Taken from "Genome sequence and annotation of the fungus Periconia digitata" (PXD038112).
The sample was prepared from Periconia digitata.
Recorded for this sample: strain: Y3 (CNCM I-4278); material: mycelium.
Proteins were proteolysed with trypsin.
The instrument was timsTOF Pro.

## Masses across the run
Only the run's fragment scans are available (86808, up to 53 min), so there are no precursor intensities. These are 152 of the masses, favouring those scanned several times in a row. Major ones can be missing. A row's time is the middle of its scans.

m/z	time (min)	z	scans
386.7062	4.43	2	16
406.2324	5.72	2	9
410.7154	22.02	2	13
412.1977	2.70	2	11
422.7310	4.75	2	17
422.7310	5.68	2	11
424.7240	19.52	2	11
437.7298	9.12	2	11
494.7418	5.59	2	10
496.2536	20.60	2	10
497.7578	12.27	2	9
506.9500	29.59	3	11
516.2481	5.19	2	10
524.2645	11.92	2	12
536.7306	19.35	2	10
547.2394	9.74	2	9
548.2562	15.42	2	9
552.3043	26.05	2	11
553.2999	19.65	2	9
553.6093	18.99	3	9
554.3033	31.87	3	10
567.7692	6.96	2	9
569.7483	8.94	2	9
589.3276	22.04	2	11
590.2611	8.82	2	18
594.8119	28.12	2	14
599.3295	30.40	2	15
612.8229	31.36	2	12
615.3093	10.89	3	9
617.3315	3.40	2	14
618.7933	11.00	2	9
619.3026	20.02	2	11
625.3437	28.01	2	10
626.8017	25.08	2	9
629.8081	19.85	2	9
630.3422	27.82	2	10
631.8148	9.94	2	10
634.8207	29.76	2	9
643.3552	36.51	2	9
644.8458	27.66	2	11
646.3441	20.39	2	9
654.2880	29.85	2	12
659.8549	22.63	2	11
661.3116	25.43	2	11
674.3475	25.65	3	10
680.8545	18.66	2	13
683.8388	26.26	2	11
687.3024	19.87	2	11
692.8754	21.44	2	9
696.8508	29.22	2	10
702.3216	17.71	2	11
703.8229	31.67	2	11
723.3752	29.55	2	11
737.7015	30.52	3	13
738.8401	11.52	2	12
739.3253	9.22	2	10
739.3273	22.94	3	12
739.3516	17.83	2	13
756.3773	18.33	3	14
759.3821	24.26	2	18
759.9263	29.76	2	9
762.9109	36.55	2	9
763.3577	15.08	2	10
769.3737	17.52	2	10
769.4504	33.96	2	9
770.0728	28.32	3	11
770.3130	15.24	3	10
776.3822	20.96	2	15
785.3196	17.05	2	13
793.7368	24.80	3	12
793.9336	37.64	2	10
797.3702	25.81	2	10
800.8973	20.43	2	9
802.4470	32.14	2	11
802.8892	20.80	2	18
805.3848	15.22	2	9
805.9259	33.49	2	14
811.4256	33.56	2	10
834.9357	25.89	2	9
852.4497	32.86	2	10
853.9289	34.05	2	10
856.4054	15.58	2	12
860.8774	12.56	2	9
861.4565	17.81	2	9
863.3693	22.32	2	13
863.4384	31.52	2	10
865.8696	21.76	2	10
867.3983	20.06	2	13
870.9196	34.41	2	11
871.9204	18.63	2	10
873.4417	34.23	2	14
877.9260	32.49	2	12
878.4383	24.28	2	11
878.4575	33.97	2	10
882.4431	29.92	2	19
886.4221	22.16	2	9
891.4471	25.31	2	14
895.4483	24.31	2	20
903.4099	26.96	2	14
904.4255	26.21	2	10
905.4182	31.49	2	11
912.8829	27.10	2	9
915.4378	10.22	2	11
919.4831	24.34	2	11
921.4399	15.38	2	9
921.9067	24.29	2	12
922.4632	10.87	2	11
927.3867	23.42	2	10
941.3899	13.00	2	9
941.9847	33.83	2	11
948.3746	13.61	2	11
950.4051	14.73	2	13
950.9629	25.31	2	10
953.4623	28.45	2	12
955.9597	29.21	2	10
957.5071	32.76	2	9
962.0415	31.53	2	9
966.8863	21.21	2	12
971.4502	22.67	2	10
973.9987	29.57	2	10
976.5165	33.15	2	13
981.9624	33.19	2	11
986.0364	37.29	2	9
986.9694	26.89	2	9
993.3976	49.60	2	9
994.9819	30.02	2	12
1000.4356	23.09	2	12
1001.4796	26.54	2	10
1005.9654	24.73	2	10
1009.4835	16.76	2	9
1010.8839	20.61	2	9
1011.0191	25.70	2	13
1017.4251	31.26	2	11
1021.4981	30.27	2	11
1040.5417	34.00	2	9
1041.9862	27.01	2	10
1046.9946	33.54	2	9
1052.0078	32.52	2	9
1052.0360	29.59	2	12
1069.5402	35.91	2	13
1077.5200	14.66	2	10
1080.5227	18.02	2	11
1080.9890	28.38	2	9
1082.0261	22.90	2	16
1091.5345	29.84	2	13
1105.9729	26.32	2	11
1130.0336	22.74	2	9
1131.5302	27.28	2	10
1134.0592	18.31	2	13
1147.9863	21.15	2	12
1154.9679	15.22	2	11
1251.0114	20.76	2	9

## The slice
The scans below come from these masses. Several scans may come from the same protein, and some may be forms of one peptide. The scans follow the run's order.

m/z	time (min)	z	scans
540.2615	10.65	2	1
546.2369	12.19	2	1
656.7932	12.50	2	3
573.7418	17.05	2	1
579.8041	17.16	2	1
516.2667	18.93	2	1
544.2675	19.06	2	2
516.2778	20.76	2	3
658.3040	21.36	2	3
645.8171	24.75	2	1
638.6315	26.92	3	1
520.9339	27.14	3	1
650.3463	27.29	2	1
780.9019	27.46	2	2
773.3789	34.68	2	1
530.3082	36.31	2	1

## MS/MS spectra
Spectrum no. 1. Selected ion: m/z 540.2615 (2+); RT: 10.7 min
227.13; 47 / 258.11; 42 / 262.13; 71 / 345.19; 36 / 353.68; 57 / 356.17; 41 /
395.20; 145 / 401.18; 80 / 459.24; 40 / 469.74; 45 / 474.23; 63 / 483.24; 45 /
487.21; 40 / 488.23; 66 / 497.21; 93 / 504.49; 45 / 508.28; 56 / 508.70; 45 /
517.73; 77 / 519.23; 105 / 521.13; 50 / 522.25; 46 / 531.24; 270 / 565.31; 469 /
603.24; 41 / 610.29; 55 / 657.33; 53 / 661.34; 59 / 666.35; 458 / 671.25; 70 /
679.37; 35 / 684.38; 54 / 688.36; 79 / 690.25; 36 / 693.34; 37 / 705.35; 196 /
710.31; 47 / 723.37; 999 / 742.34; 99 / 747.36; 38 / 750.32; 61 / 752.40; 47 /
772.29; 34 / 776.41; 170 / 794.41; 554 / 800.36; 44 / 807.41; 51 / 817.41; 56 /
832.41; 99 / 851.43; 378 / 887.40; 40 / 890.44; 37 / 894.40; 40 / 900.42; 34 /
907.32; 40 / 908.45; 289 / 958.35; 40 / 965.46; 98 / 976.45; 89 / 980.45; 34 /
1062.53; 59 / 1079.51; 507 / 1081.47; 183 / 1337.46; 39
Annotated peaks:
y3+ +GYR	395.20
y4+ +L	508.28
y5+ +G	565.31
y6+ +T	666.35
y7+ +G	723.37
y8+ +A	794.41
y9+ +G	851.43
y10+ +G	908.45
y11++ +G	483.24
b11+	742.34
y8-H2O+	776.41
y10-H2O+	890.44
b8-H2O+	497.21
b12-H2O+	887.40
precursor+	1079.51
Candidates:
- GGGGGAGTGLGYR	99%

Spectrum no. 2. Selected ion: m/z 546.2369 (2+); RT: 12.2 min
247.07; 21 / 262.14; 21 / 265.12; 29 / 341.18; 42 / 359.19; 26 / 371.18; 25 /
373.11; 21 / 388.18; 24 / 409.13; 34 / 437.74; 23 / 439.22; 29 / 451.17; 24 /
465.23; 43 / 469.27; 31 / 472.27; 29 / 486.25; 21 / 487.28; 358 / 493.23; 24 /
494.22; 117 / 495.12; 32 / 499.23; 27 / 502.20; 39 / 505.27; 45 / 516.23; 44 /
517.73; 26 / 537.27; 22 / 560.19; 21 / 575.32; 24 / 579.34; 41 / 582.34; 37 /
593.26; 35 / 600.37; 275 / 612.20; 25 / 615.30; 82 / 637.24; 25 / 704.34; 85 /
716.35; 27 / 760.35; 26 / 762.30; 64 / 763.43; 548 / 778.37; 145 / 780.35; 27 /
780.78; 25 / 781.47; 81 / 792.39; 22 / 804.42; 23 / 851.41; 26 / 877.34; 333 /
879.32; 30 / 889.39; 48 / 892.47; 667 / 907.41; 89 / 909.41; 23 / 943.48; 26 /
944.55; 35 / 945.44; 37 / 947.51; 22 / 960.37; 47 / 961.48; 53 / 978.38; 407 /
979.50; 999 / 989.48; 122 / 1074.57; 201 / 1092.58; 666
Annotated peaks:
y3+ +YEK	439.22
y5+ +C(+57.02)Y	762.30
y6+ +D	877.34
y7+ +T	978.38
y7-H2O+	960.37
Candidates:
- LTDC(+57.02)YYEK	70%

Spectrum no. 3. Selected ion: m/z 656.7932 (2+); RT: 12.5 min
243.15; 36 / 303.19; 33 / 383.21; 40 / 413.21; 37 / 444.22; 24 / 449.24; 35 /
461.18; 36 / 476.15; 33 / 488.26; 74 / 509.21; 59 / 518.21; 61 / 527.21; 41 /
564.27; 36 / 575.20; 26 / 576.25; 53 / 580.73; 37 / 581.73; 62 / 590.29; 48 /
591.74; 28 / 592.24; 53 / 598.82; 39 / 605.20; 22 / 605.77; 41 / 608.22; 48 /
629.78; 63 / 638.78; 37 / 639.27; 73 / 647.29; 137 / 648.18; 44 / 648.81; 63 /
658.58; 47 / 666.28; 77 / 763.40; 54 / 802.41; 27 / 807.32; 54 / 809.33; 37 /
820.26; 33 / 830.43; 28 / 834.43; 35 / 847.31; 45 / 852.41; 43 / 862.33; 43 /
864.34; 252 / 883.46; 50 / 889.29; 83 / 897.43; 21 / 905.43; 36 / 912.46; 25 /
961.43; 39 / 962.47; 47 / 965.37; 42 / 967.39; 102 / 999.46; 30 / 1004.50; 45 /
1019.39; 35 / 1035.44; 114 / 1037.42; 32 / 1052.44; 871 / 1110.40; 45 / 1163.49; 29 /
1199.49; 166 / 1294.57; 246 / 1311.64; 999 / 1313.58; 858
Annotated peaks:
y5+	576.25
y6+ +A	647.29
y7+ +C(+57.02)	807.32
y8+ +G	864.34
y9+ +T	965.37
y10+ +S	1052.44
y11+ +F	1199.49
b4+	449.24
b6+ +GC(+57.02)	666.28
y8-NH3+	847.31
y10-NH3++	518.21
y11-NH3++	591.74
b2-H2O+	243.15
b5-H2O+	488.26
Candidates:
- IFSTGC(+57.02)ADENAK	99%

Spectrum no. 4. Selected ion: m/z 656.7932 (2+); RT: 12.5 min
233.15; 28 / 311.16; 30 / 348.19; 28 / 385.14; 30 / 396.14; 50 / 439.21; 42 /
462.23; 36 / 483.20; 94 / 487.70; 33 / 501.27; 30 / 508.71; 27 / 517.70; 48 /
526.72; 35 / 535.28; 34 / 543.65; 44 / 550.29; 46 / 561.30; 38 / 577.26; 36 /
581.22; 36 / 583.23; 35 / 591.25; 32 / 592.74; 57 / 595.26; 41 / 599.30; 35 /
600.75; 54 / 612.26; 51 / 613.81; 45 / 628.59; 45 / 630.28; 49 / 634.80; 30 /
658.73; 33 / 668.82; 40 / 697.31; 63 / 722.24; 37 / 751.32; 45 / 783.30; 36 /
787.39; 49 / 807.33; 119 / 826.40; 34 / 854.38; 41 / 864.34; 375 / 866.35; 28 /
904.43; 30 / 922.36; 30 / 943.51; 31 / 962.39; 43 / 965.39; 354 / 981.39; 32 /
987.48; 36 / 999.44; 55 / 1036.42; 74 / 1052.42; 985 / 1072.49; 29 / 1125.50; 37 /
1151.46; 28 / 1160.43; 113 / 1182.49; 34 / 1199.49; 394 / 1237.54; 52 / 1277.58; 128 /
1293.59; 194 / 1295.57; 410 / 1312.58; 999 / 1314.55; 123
The same precursor as scan 3 and at about the same time. Shared peaks include that scan's y7+, y8+, y9+, y10+ and y11+.
Annotated peaks:
y7+	807.33
y8+ +G	864.34
y9+ +T	965.39
y9++	483.20
y10+ +S	1052.42
y10++	526.72
y11+ +F	1199.49
b3+ +IFS	348.19
b9+	981.39
y11-H2O++	591.25
Candidates:
- IFSTGC(+57.02)ADENAK	99%

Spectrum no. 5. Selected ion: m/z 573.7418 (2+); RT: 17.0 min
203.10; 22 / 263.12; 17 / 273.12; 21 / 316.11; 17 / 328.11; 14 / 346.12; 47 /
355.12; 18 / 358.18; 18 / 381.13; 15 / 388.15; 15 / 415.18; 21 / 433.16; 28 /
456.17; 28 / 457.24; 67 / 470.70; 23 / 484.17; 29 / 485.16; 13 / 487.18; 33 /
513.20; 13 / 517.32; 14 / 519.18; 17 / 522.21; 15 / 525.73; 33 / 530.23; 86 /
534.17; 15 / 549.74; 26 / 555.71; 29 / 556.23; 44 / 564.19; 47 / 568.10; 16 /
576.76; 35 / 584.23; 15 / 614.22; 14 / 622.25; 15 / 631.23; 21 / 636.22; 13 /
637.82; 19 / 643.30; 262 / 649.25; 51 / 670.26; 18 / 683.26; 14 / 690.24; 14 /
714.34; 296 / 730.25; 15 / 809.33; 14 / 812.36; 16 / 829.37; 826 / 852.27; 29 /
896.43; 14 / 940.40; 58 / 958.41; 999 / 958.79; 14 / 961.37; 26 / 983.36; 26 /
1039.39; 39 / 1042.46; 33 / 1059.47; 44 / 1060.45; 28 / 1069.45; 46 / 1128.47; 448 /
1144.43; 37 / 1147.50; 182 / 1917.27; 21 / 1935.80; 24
Annotated peaks:
y3+ +FYK	457.24
y5+ +AD	643.30
y6+ +A	714.34
y7+ +D	829.37
y7++	415.18
y8+ +E	958.41
y9+ +T	1059.47
y9++	530.23
b4+	433.16
b7+ +AAD	690.24
y8-H2O+	940.40
y8-H2O++	470.70
internal-EDA	316.11
internal-TED-H2O	328.11
internal-TED	346.12
Candidates:
- STEDAADFYK	99%

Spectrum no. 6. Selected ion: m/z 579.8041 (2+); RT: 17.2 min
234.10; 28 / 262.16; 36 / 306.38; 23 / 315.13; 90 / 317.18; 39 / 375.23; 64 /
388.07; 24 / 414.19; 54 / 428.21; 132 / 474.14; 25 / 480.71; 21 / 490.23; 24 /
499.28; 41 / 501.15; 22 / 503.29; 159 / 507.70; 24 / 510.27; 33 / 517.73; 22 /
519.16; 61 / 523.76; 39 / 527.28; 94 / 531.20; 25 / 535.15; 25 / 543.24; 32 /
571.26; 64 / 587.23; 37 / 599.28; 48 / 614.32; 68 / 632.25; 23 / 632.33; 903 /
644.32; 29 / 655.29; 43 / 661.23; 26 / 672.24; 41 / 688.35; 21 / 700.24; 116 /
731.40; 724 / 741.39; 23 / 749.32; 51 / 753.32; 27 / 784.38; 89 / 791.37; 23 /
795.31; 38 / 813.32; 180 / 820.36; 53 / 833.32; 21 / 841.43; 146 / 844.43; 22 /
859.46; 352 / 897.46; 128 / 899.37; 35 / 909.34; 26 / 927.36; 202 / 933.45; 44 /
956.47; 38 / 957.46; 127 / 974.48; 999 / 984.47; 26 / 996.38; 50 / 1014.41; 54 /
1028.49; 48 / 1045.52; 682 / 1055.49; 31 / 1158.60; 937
Annotated peaks:
y3+ +LSR	375.23
y4+ +Q	503.29
y5+ +E	632.33
y6+ +V	731.40
y7+ +Q	859.46
y8+ +D	974.48
y9+ +A	1045.52
b4+	428.21
b5+ +V	527.28
b7+ +EQ	784.38
b8+ +L	897.46
y5-H2O+	614.32
y8-H2O+	956.47
y8-NH3+	957.46
y9-NH3+	1028.49
precursor+	1158.60
internal-ADQ	315.13
internal-ADQV	414.19
Candidates:
- IADQVEQLSR	99%

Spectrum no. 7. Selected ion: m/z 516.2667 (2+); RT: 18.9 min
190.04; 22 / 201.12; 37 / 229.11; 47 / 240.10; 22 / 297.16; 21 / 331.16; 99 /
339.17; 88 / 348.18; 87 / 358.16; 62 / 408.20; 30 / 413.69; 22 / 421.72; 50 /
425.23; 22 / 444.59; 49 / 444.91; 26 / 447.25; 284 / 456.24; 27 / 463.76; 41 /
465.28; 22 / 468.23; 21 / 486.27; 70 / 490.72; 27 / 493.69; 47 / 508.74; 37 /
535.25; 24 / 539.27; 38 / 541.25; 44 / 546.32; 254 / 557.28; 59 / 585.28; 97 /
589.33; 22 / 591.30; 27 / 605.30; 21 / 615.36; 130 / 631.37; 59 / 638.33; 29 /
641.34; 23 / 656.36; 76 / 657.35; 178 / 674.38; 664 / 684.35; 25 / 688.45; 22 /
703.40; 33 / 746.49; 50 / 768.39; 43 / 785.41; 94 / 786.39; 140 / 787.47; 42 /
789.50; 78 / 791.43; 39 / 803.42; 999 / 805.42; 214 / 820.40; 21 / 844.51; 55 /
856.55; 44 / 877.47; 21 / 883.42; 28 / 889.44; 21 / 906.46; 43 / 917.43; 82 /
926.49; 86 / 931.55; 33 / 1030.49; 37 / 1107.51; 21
Annotated peaks:
y3+ +NSK	348.18
y4+ +V	447.25
y5+ +V	546.32
y6+ +Q	674.38
y7+ +E	803.42
b3+ +DLE	358.16
b5+ +QV	585.28
b6+ +V	684.35
y3-NH3+	331.16
y6-H2O+	656.36
y6-NH3+	657.35
y7-H2O+	785.41
y7-NH3+	786.39
a2+	201.12
a5+	557.28
internal-EQVV	456.24
Candidates:
- DLEQVVNSK	99%

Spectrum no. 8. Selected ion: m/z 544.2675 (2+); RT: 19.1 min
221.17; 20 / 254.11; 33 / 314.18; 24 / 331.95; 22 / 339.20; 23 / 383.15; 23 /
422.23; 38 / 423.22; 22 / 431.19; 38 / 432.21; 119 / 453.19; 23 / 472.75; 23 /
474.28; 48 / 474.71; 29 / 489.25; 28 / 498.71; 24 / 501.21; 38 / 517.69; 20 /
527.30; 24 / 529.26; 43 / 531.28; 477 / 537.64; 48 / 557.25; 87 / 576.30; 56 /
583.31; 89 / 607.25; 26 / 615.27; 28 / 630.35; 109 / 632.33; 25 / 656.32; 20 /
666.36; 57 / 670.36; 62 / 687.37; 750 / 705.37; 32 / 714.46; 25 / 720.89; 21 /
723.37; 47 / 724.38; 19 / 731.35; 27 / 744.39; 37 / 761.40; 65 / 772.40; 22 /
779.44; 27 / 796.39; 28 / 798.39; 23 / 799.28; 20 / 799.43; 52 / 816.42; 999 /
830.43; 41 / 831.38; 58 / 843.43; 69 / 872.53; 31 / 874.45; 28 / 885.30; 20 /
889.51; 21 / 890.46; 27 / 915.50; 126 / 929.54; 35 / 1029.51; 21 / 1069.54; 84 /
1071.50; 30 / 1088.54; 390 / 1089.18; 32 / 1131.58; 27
Annotated peaks:
y4+	432.21
y5+ +V	531.28
y6+ +V	630.35
y7+ +G	687.37
y8+ +E	816.42
y9+ +V	915.50
b6+	557.25
b7+ +V	656.32
y7-NH3+	670.36
y8-H2O+	798.39
b3-H2O+	254.11
b4-H2O+	383.15
a6+	529.26
Candidates:
- DGVEGVVEGAR	99%

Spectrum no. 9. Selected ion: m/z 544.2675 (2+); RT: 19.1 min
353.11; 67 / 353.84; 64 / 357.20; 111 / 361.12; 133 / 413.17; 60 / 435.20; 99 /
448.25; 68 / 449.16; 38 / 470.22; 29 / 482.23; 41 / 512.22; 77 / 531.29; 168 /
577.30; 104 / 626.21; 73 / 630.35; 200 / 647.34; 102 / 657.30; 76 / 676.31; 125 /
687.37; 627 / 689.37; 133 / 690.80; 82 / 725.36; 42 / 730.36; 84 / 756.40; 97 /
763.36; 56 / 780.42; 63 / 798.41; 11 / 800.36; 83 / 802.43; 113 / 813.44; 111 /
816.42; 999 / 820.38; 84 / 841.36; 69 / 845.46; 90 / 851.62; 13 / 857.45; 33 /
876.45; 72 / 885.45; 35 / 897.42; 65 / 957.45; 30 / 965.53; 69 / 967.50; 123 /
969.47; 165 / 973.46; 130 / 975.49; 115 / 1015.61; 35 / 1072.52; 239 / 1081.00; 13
The same precursor as scan 8 and at about the same time. Shared peaks include scan 8's y5+, y6+, y7+ and y8+.
Annotated peaks:
y5+	531.29
y6+ +V	630.35
y7+ +G	687.37
y8+ +E	816.42
y8-H2O+	798.41
Candidates:
- DGVEGVVEGAR	90%

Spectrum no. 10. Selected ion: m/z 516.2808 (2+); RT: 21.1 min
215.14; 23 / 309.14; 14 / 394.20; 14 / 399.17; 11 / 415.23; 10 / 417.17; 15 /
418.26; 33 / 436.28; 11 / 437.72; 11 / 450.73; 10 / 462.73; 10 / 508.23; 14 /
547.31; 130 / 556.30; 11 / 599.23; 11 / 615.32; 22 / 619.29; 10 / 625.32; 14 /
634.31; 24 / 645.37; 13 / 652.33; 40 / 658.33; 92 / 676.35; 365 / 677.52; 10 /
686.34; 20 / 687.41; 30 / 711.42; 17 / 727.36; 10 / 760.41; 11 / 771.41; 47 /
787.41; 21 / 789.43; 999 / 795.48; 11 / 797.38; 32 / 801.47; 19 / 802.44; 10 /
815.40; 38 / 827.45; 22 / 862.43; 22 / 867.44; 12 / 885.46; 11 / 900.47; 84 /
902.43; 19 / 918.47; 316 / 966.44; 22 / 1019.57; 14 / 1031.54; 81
Annotated peaks:
y4+	418.26
y5+ +E	547.31
y6+ +E	676.35
y7+ +I	789.43
y8+ +E	918.47
b8+	885.46
y6-H2O+	658.33
y7-H2O+	771.41
y8-H2O+	900.47
b8-H2O+	867.44
a2+	215.14
Candidates:
- LEIEEGTLK	98%

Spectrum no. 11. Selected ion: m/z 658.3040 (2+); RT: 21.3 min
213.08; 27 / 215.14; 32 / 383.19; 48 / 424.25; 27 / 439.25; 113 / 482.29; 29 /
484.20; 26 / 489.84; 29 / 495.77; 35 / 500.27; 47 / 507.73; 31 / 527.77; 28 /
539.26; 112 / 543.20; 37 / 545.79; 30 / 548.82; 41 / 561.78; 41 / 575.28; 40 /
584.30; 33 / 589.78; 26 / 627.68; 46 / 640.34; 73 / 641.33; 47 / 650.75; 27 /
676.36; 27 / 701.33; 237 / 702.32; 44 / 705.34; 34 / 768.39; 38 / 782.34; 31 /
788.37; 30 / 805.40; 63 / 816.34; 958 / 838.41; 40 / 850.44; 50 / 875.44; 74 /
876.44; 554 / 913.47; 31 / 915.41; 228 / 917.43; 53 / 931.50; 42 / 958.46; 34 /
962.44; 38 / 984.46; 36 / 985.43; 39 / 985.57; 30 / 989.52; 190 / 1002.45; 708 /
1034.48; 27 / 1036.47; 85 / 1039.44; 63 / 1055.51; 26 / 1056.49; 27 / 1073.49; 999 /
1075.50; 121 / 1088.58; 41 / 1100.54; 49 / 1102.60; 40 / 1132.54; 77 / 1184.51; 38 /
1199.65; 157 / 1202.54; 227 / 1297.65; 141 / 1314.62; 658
Annotated peaks:
y6+	816.34
y7+ +V	915.41
y8+ +S	1002.45
y9+ +A	1073.49
b5+	500.27
y8-NH3+	985.43
y10-H2O+	1184.51
b4-H2O+	383.19
a2+	215.14
Candidates:
- LEASVDYYEAR	99%
Likely interfering peptide: DPLLAEQTVSNK (2+), giving b2+ 213.08, b4+ 439.25, y6+ 676.36, y7+ 805.40, y8+ 876.44, y9+ 989.52

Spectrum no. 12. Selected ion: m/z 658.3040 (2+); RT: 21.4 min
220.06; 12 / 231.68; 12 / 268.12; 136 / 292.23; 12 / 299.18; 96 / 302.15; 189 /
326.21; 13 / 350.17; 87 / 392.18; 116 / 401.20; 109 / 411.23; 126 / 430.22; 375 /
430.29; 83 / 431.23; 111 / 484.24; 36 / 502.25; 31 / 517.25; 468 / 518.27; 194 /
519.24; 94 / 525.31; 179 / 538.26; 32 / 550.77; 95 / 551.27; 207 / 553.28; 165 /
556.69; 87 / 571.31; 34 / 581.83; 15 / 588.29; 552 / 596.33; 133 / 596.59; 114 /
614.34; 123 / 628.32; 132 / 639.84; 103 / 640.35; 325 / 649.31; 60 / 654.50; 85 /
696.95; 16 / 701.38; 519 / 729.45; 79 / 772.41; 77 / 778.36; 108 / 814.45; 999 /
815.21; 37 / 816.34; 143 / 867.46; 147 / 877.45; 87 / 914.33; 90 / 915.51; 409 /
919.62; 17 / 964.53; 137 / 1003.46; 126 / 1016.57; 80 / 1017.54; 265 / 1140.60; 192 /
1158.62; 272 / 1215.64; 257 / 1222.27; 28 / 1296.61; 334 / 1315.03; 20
Annotated peaks:
y4+	538.26
y6+ +DY	816.34
b4+	401.20
b7+ +VDY	778.36
precursor-H2O++	649.31
Candidates:
- LEASVDYYEAR	85%

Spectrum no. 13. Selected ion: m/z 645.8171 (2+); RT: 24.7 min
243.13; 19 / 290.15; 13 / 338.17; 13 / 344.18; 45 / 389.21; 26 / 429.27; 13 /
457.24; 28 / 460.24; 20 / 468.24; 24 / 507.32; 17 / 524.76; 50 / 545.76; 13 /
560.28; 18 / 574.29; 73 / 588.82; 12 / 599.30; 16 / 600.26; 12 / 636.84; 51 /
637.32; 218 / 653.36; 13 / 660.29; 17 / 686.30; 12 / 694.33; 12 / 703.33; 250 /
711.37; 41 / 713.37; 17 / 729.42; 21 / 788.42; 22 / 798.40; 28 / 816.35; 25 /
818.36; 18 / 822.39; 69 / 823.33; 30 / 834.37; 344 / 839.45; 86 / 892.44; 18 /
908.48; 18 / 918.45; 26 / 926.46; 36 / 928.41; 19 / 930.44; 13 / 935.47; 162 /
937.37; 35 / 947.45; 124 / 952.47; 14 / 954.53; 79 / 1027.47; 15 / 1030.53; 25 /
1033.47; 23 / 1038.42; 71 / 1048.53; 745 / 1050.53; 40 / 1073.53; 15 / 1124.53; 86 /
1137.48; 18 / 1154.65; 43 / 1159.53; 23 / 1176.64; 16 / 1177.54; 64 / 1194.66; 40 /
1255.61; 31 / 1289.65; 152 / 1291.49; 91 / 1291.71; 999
Annotated peaks:
y3+ +VDR	389.21
y4+ +A	460.24
y5+ +N	574.29
y6+ +E	703.33
y7+ +M	834.37
y8+ +L	947.45
y9++ +T	524.76
y10+ +E	1177.54
b2+ +LE	243.13
b3+ +T	344.18
y6-NH3+	686.30
y7-H2O+	816.35
y8-NH3+	930.44
y10-H2O+	1159.53
Candidates:
- LETLMENAVDR	99%

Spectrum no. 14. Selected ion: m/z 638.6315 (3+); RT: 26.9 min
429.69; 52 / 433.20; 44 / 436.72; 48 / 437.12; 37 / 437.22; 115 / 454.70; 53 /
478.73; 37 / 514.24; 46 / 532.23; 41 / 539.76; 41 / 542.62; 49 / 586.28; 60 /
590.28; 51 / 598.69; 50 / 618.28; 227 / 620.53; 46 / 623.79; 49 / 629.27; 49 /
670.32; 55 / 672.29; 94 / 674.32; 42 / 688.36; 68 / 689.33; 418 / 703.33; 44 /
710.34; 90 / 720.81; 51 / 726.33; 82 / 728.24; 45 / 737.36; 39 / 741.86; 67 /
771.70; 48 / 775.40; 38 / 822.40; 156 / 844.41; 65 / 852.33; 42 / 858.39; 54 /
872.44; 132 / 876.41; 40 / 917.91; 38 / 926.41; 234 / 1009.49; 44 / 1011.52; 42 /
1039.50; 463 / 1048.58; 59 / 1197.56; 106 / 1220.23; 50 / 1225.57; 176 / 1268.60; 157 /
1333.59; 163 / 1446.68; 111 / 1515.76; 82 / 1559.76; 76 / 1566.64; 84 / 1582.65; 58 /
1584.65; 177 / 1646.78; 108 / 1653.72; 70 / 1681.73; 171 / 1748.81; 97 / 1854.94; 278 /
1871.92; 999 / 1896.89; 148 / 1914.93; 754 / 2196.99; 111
Annotated peaks: none
Candidates: not identified

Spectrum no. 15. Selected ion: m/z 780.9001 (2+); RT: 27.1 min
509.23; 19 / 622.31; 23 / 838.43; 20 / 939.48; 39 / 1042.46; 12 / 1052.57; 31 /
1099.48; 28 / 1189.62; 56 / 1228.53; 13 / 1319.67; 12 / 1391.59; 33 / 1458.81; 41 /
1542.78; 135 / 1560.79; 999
Annotated peaks:
y7+	838.43
y8+ +T	939.48
y9+ +L	1052.57
y10+ +H	1189.62
b4+	509.23
b5+ +L	622.31
precursor+	1560.79
Candidates:
- ELEHLTTSFQSLR	90%
Likely interfering peptide: VAYEGPYEGNGMFK (2+), giving y9+ 1042.46, y10+ 1099.48, y11+ 1228.53, y12+ 1391.59

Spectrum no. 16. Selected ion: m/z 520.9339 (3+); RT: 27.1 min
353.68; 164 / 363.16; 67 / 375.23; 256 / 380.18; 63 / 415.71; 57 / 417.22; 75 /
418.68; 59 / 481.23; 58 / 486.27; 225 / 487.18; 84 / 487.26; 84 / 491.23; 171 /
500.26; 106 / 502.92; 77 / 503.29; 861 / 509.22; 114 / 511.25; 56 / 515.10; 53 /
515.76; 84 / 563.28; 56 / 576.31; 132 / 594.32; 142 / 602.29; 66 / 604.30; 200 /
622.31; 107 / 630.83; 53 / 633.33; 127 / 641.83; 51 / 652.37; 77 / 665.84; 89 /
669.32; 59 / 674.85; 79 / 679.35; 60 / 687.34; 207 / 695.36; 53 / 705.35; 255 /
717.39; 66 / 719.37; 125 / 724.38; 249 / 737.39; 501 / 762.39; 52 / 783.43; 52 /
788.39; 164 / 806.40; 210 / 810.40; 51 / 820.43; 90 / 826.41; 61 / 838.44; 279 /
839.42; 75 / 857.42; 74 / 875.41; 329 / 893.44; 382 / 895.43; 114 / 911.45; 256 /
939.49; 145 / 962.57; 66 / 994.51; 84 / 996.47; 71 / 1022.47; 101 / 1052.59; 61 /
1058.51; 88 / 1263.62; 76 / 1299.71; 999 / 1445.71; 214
The same neutral mass as scan 15, at another charge and at about the same time. Shared peaks include scan 15's b4+, b5+, y7+, y8+ and y9+.
Annotated peaks:
y3+ +SLR	375.23
y4+ +Q	503.29
y6+ +SF	737.39
y7+ +T	838.44
y8+ +T	939.49
y9+ +L	1052.59
b4+	509.22
b5+ +L	622.31
b8+ +TTS	911.45
b9+ +F	1058.51
y4-NH3+	486.27
y5-NH3+	633.33
y6-H2O+	719.37
y7-H2O+	820.43
b4-H2O+	491.23
b5-H2O+	604.30
b6-H2O+	705.35
b7-H2O+	806.40
b8-H2O+	893.44
a5+	594.32
Candidates:
- ELEHLTTSFQSLR	99%

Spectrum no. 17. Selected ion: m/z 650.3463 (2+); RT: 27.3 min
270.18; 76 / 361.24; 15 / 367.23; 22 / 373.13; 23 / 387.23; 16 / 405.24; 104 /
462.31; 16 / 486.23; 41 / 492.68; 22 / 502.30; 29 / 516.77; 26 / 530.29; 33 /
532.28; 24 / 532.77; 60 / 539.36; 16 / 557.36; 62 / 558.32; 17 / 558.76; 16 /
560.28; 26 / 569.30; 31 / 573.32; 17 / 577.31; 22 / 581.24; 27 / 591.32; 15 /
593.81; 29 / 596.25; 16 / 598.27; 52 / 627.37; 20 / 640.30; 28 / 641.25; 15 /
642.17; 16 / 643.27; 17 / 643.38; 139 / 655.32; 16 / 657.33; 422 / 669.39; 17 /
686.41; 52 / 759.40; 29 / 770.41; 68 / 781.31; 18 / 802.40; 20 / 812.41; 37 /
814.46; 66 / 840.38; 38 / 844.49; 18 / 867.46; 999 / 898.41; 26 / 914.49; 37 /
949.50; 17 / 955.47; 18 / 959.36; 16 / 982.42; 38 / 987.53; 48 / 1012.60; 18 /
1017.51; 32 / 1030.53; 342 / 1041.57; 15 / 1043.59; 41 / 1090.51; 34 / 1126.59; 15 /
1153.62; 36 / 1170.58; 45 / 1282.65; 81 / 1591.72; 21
Annotated peaks:
y5+	560.28
y6+ +P	657.33
y7+ +I	770.41
y8+ +P	867.46
y9+ +Y	1030.53
y11++ +GV	593.81
b3+ +LGV	270.18
b5+ +YP	530.29
b6+ +I	643.38
y4-NH3+	486.23
y6-NH3+	640.30
a5+	502.30
Candidates:
- LGVYPIPGAQER	99%

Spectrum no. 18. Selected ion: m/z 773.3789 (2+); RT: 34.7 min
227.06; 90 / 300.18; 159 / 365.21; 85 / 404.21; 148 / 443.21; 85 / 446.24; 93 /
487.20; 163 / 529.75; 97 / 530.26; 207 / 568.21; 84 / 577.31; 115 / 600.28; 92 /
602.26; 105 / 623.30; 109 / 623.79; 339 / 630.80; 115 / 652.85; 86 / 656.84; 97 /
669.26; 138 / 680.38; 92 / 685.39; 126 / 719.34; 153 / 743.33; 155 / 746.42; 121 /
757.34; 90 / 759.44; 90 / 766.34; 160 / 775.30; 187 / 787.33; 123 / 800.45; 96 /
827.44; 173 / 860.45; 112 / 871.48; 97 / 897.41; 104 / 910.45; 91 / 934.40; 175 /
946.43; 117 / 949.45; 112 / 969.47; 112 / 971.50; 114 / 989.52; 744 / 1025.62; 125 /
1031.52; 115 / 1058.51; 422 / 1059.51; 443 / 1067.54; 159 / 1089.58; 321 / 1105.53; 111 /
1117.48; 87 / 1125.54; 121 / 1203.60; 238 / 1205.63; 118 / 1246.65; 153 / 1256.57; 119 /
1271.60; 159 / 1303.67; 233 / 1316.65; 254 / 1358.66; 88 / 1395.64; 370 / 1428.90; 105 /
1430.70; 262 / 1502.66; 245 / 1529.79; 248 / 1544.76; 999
Annotated peaks:
y4+	404.21
y9+	989.52
y11+ +DV	1203.60
b7+	787.33
y9-H2O+	971.50
b6-NH3+	669.26
b10-NH3+	1125.54
Candidates:
- NEVDVETLLEGAEK	90%

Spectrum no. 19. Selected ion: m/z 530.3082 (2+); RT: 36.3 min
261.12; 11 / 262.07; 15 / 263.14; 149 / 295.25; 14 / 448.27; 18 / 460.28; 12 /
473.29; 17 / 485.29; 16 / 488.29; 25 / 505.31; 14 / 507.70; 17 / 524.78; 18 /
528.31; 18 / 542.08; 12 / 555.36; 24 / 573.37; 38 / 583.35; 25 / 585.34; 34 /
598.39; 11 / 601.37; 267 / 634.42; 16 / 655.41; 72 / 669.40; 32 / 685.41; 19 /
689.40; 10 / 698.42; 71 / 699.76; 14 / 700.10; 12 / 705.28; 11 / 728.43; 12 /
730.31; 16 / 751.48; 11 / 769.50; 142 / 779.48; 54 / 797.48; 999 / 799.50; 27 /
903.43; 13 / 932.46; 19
Annotated peaks: none
Candidates: no reliable match

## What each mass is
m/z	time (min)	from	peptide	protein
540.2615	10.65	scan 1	GGGGGAGTGLGYR	DASH complex subunit SPC34 (A0A9W4UGU2)
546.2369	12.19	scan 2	LTDC(+57.02)YYEK (uncertain)	CHCH domain-containing protein (A0A9W4XYT5), if the peptide is right
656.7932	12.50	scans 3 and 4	IFSTGC(+57.02)ADENAK	CHCH domain-containing protein (A0A9W4XYT5)
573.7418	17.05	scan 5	STEDAADFYK	Uncharacterized protein (A0A9W4U459)
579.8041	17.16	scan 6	IADQVEQLSR	DASH complex subunit SPC34 (A0A9W4UGU2)
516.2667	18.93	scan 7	DLEQVVNSK	Uncharacterized protein (A0A9W4U459)
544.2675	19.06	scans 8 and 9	DGVEGVVEGAR	Mis12 domain-containing protein (A0A9W4XSZ9)
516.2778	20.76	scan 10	LEIEEGTLK	Mis12 domain-containing protein (A0A9W4XSZ9)
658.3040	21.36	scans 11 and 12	LEASVDYYEAR	DASH complex subunit SPC34 (A0A9W4UGU2)
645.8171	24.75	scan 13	LETLMENAVDR	Mis12 domain-containing protein (A0A9W4XSZ9)
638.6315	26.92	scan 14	unassigned	-
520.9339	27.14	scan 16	ELEHLTTSFQSLR	Uncharacterized protein (A0A9W4U459)
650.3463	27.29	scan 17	LGVYPIPGAQER	DASH complex subunit SPC34 (A0A9W4UGU2)
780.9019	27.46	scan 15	ELEHLTTSFQSLR	Uncharacterized protein (A0A9W4U459)
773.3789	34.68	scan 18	NEVDVETLLEGAEK	DASH complex subunit SPC34 (A0A9W4UGU2)
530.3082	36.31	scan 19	unassigned	-

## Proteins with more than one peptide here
- Scans 1, 6, 11, 12, 17 and 18: 5 peptides of DASH complex subunit SPC34 (PDIGIT_LOCUS7694, A0A9W4UGU2). These scans cover residues 116-128, 136-149, 151-162 and 173-193 of its 255 residues.
- Scans 5, 7, 15 and 16: 3 peptides of Uncharacterized protein (PDIGIT_LOCUS855, A0A9W4U459). These scans cover residues 68-80, 139-148 and 160-168 of its 197 residues.
- Scans 8, 9, 10 and 13: 3 peptides of Mis12 domain-containing protein (PDIGIT_LOCUS9588, A0A9W4XSZ9). These scans cover residues 84-103 and 336-346 of its 400 residues.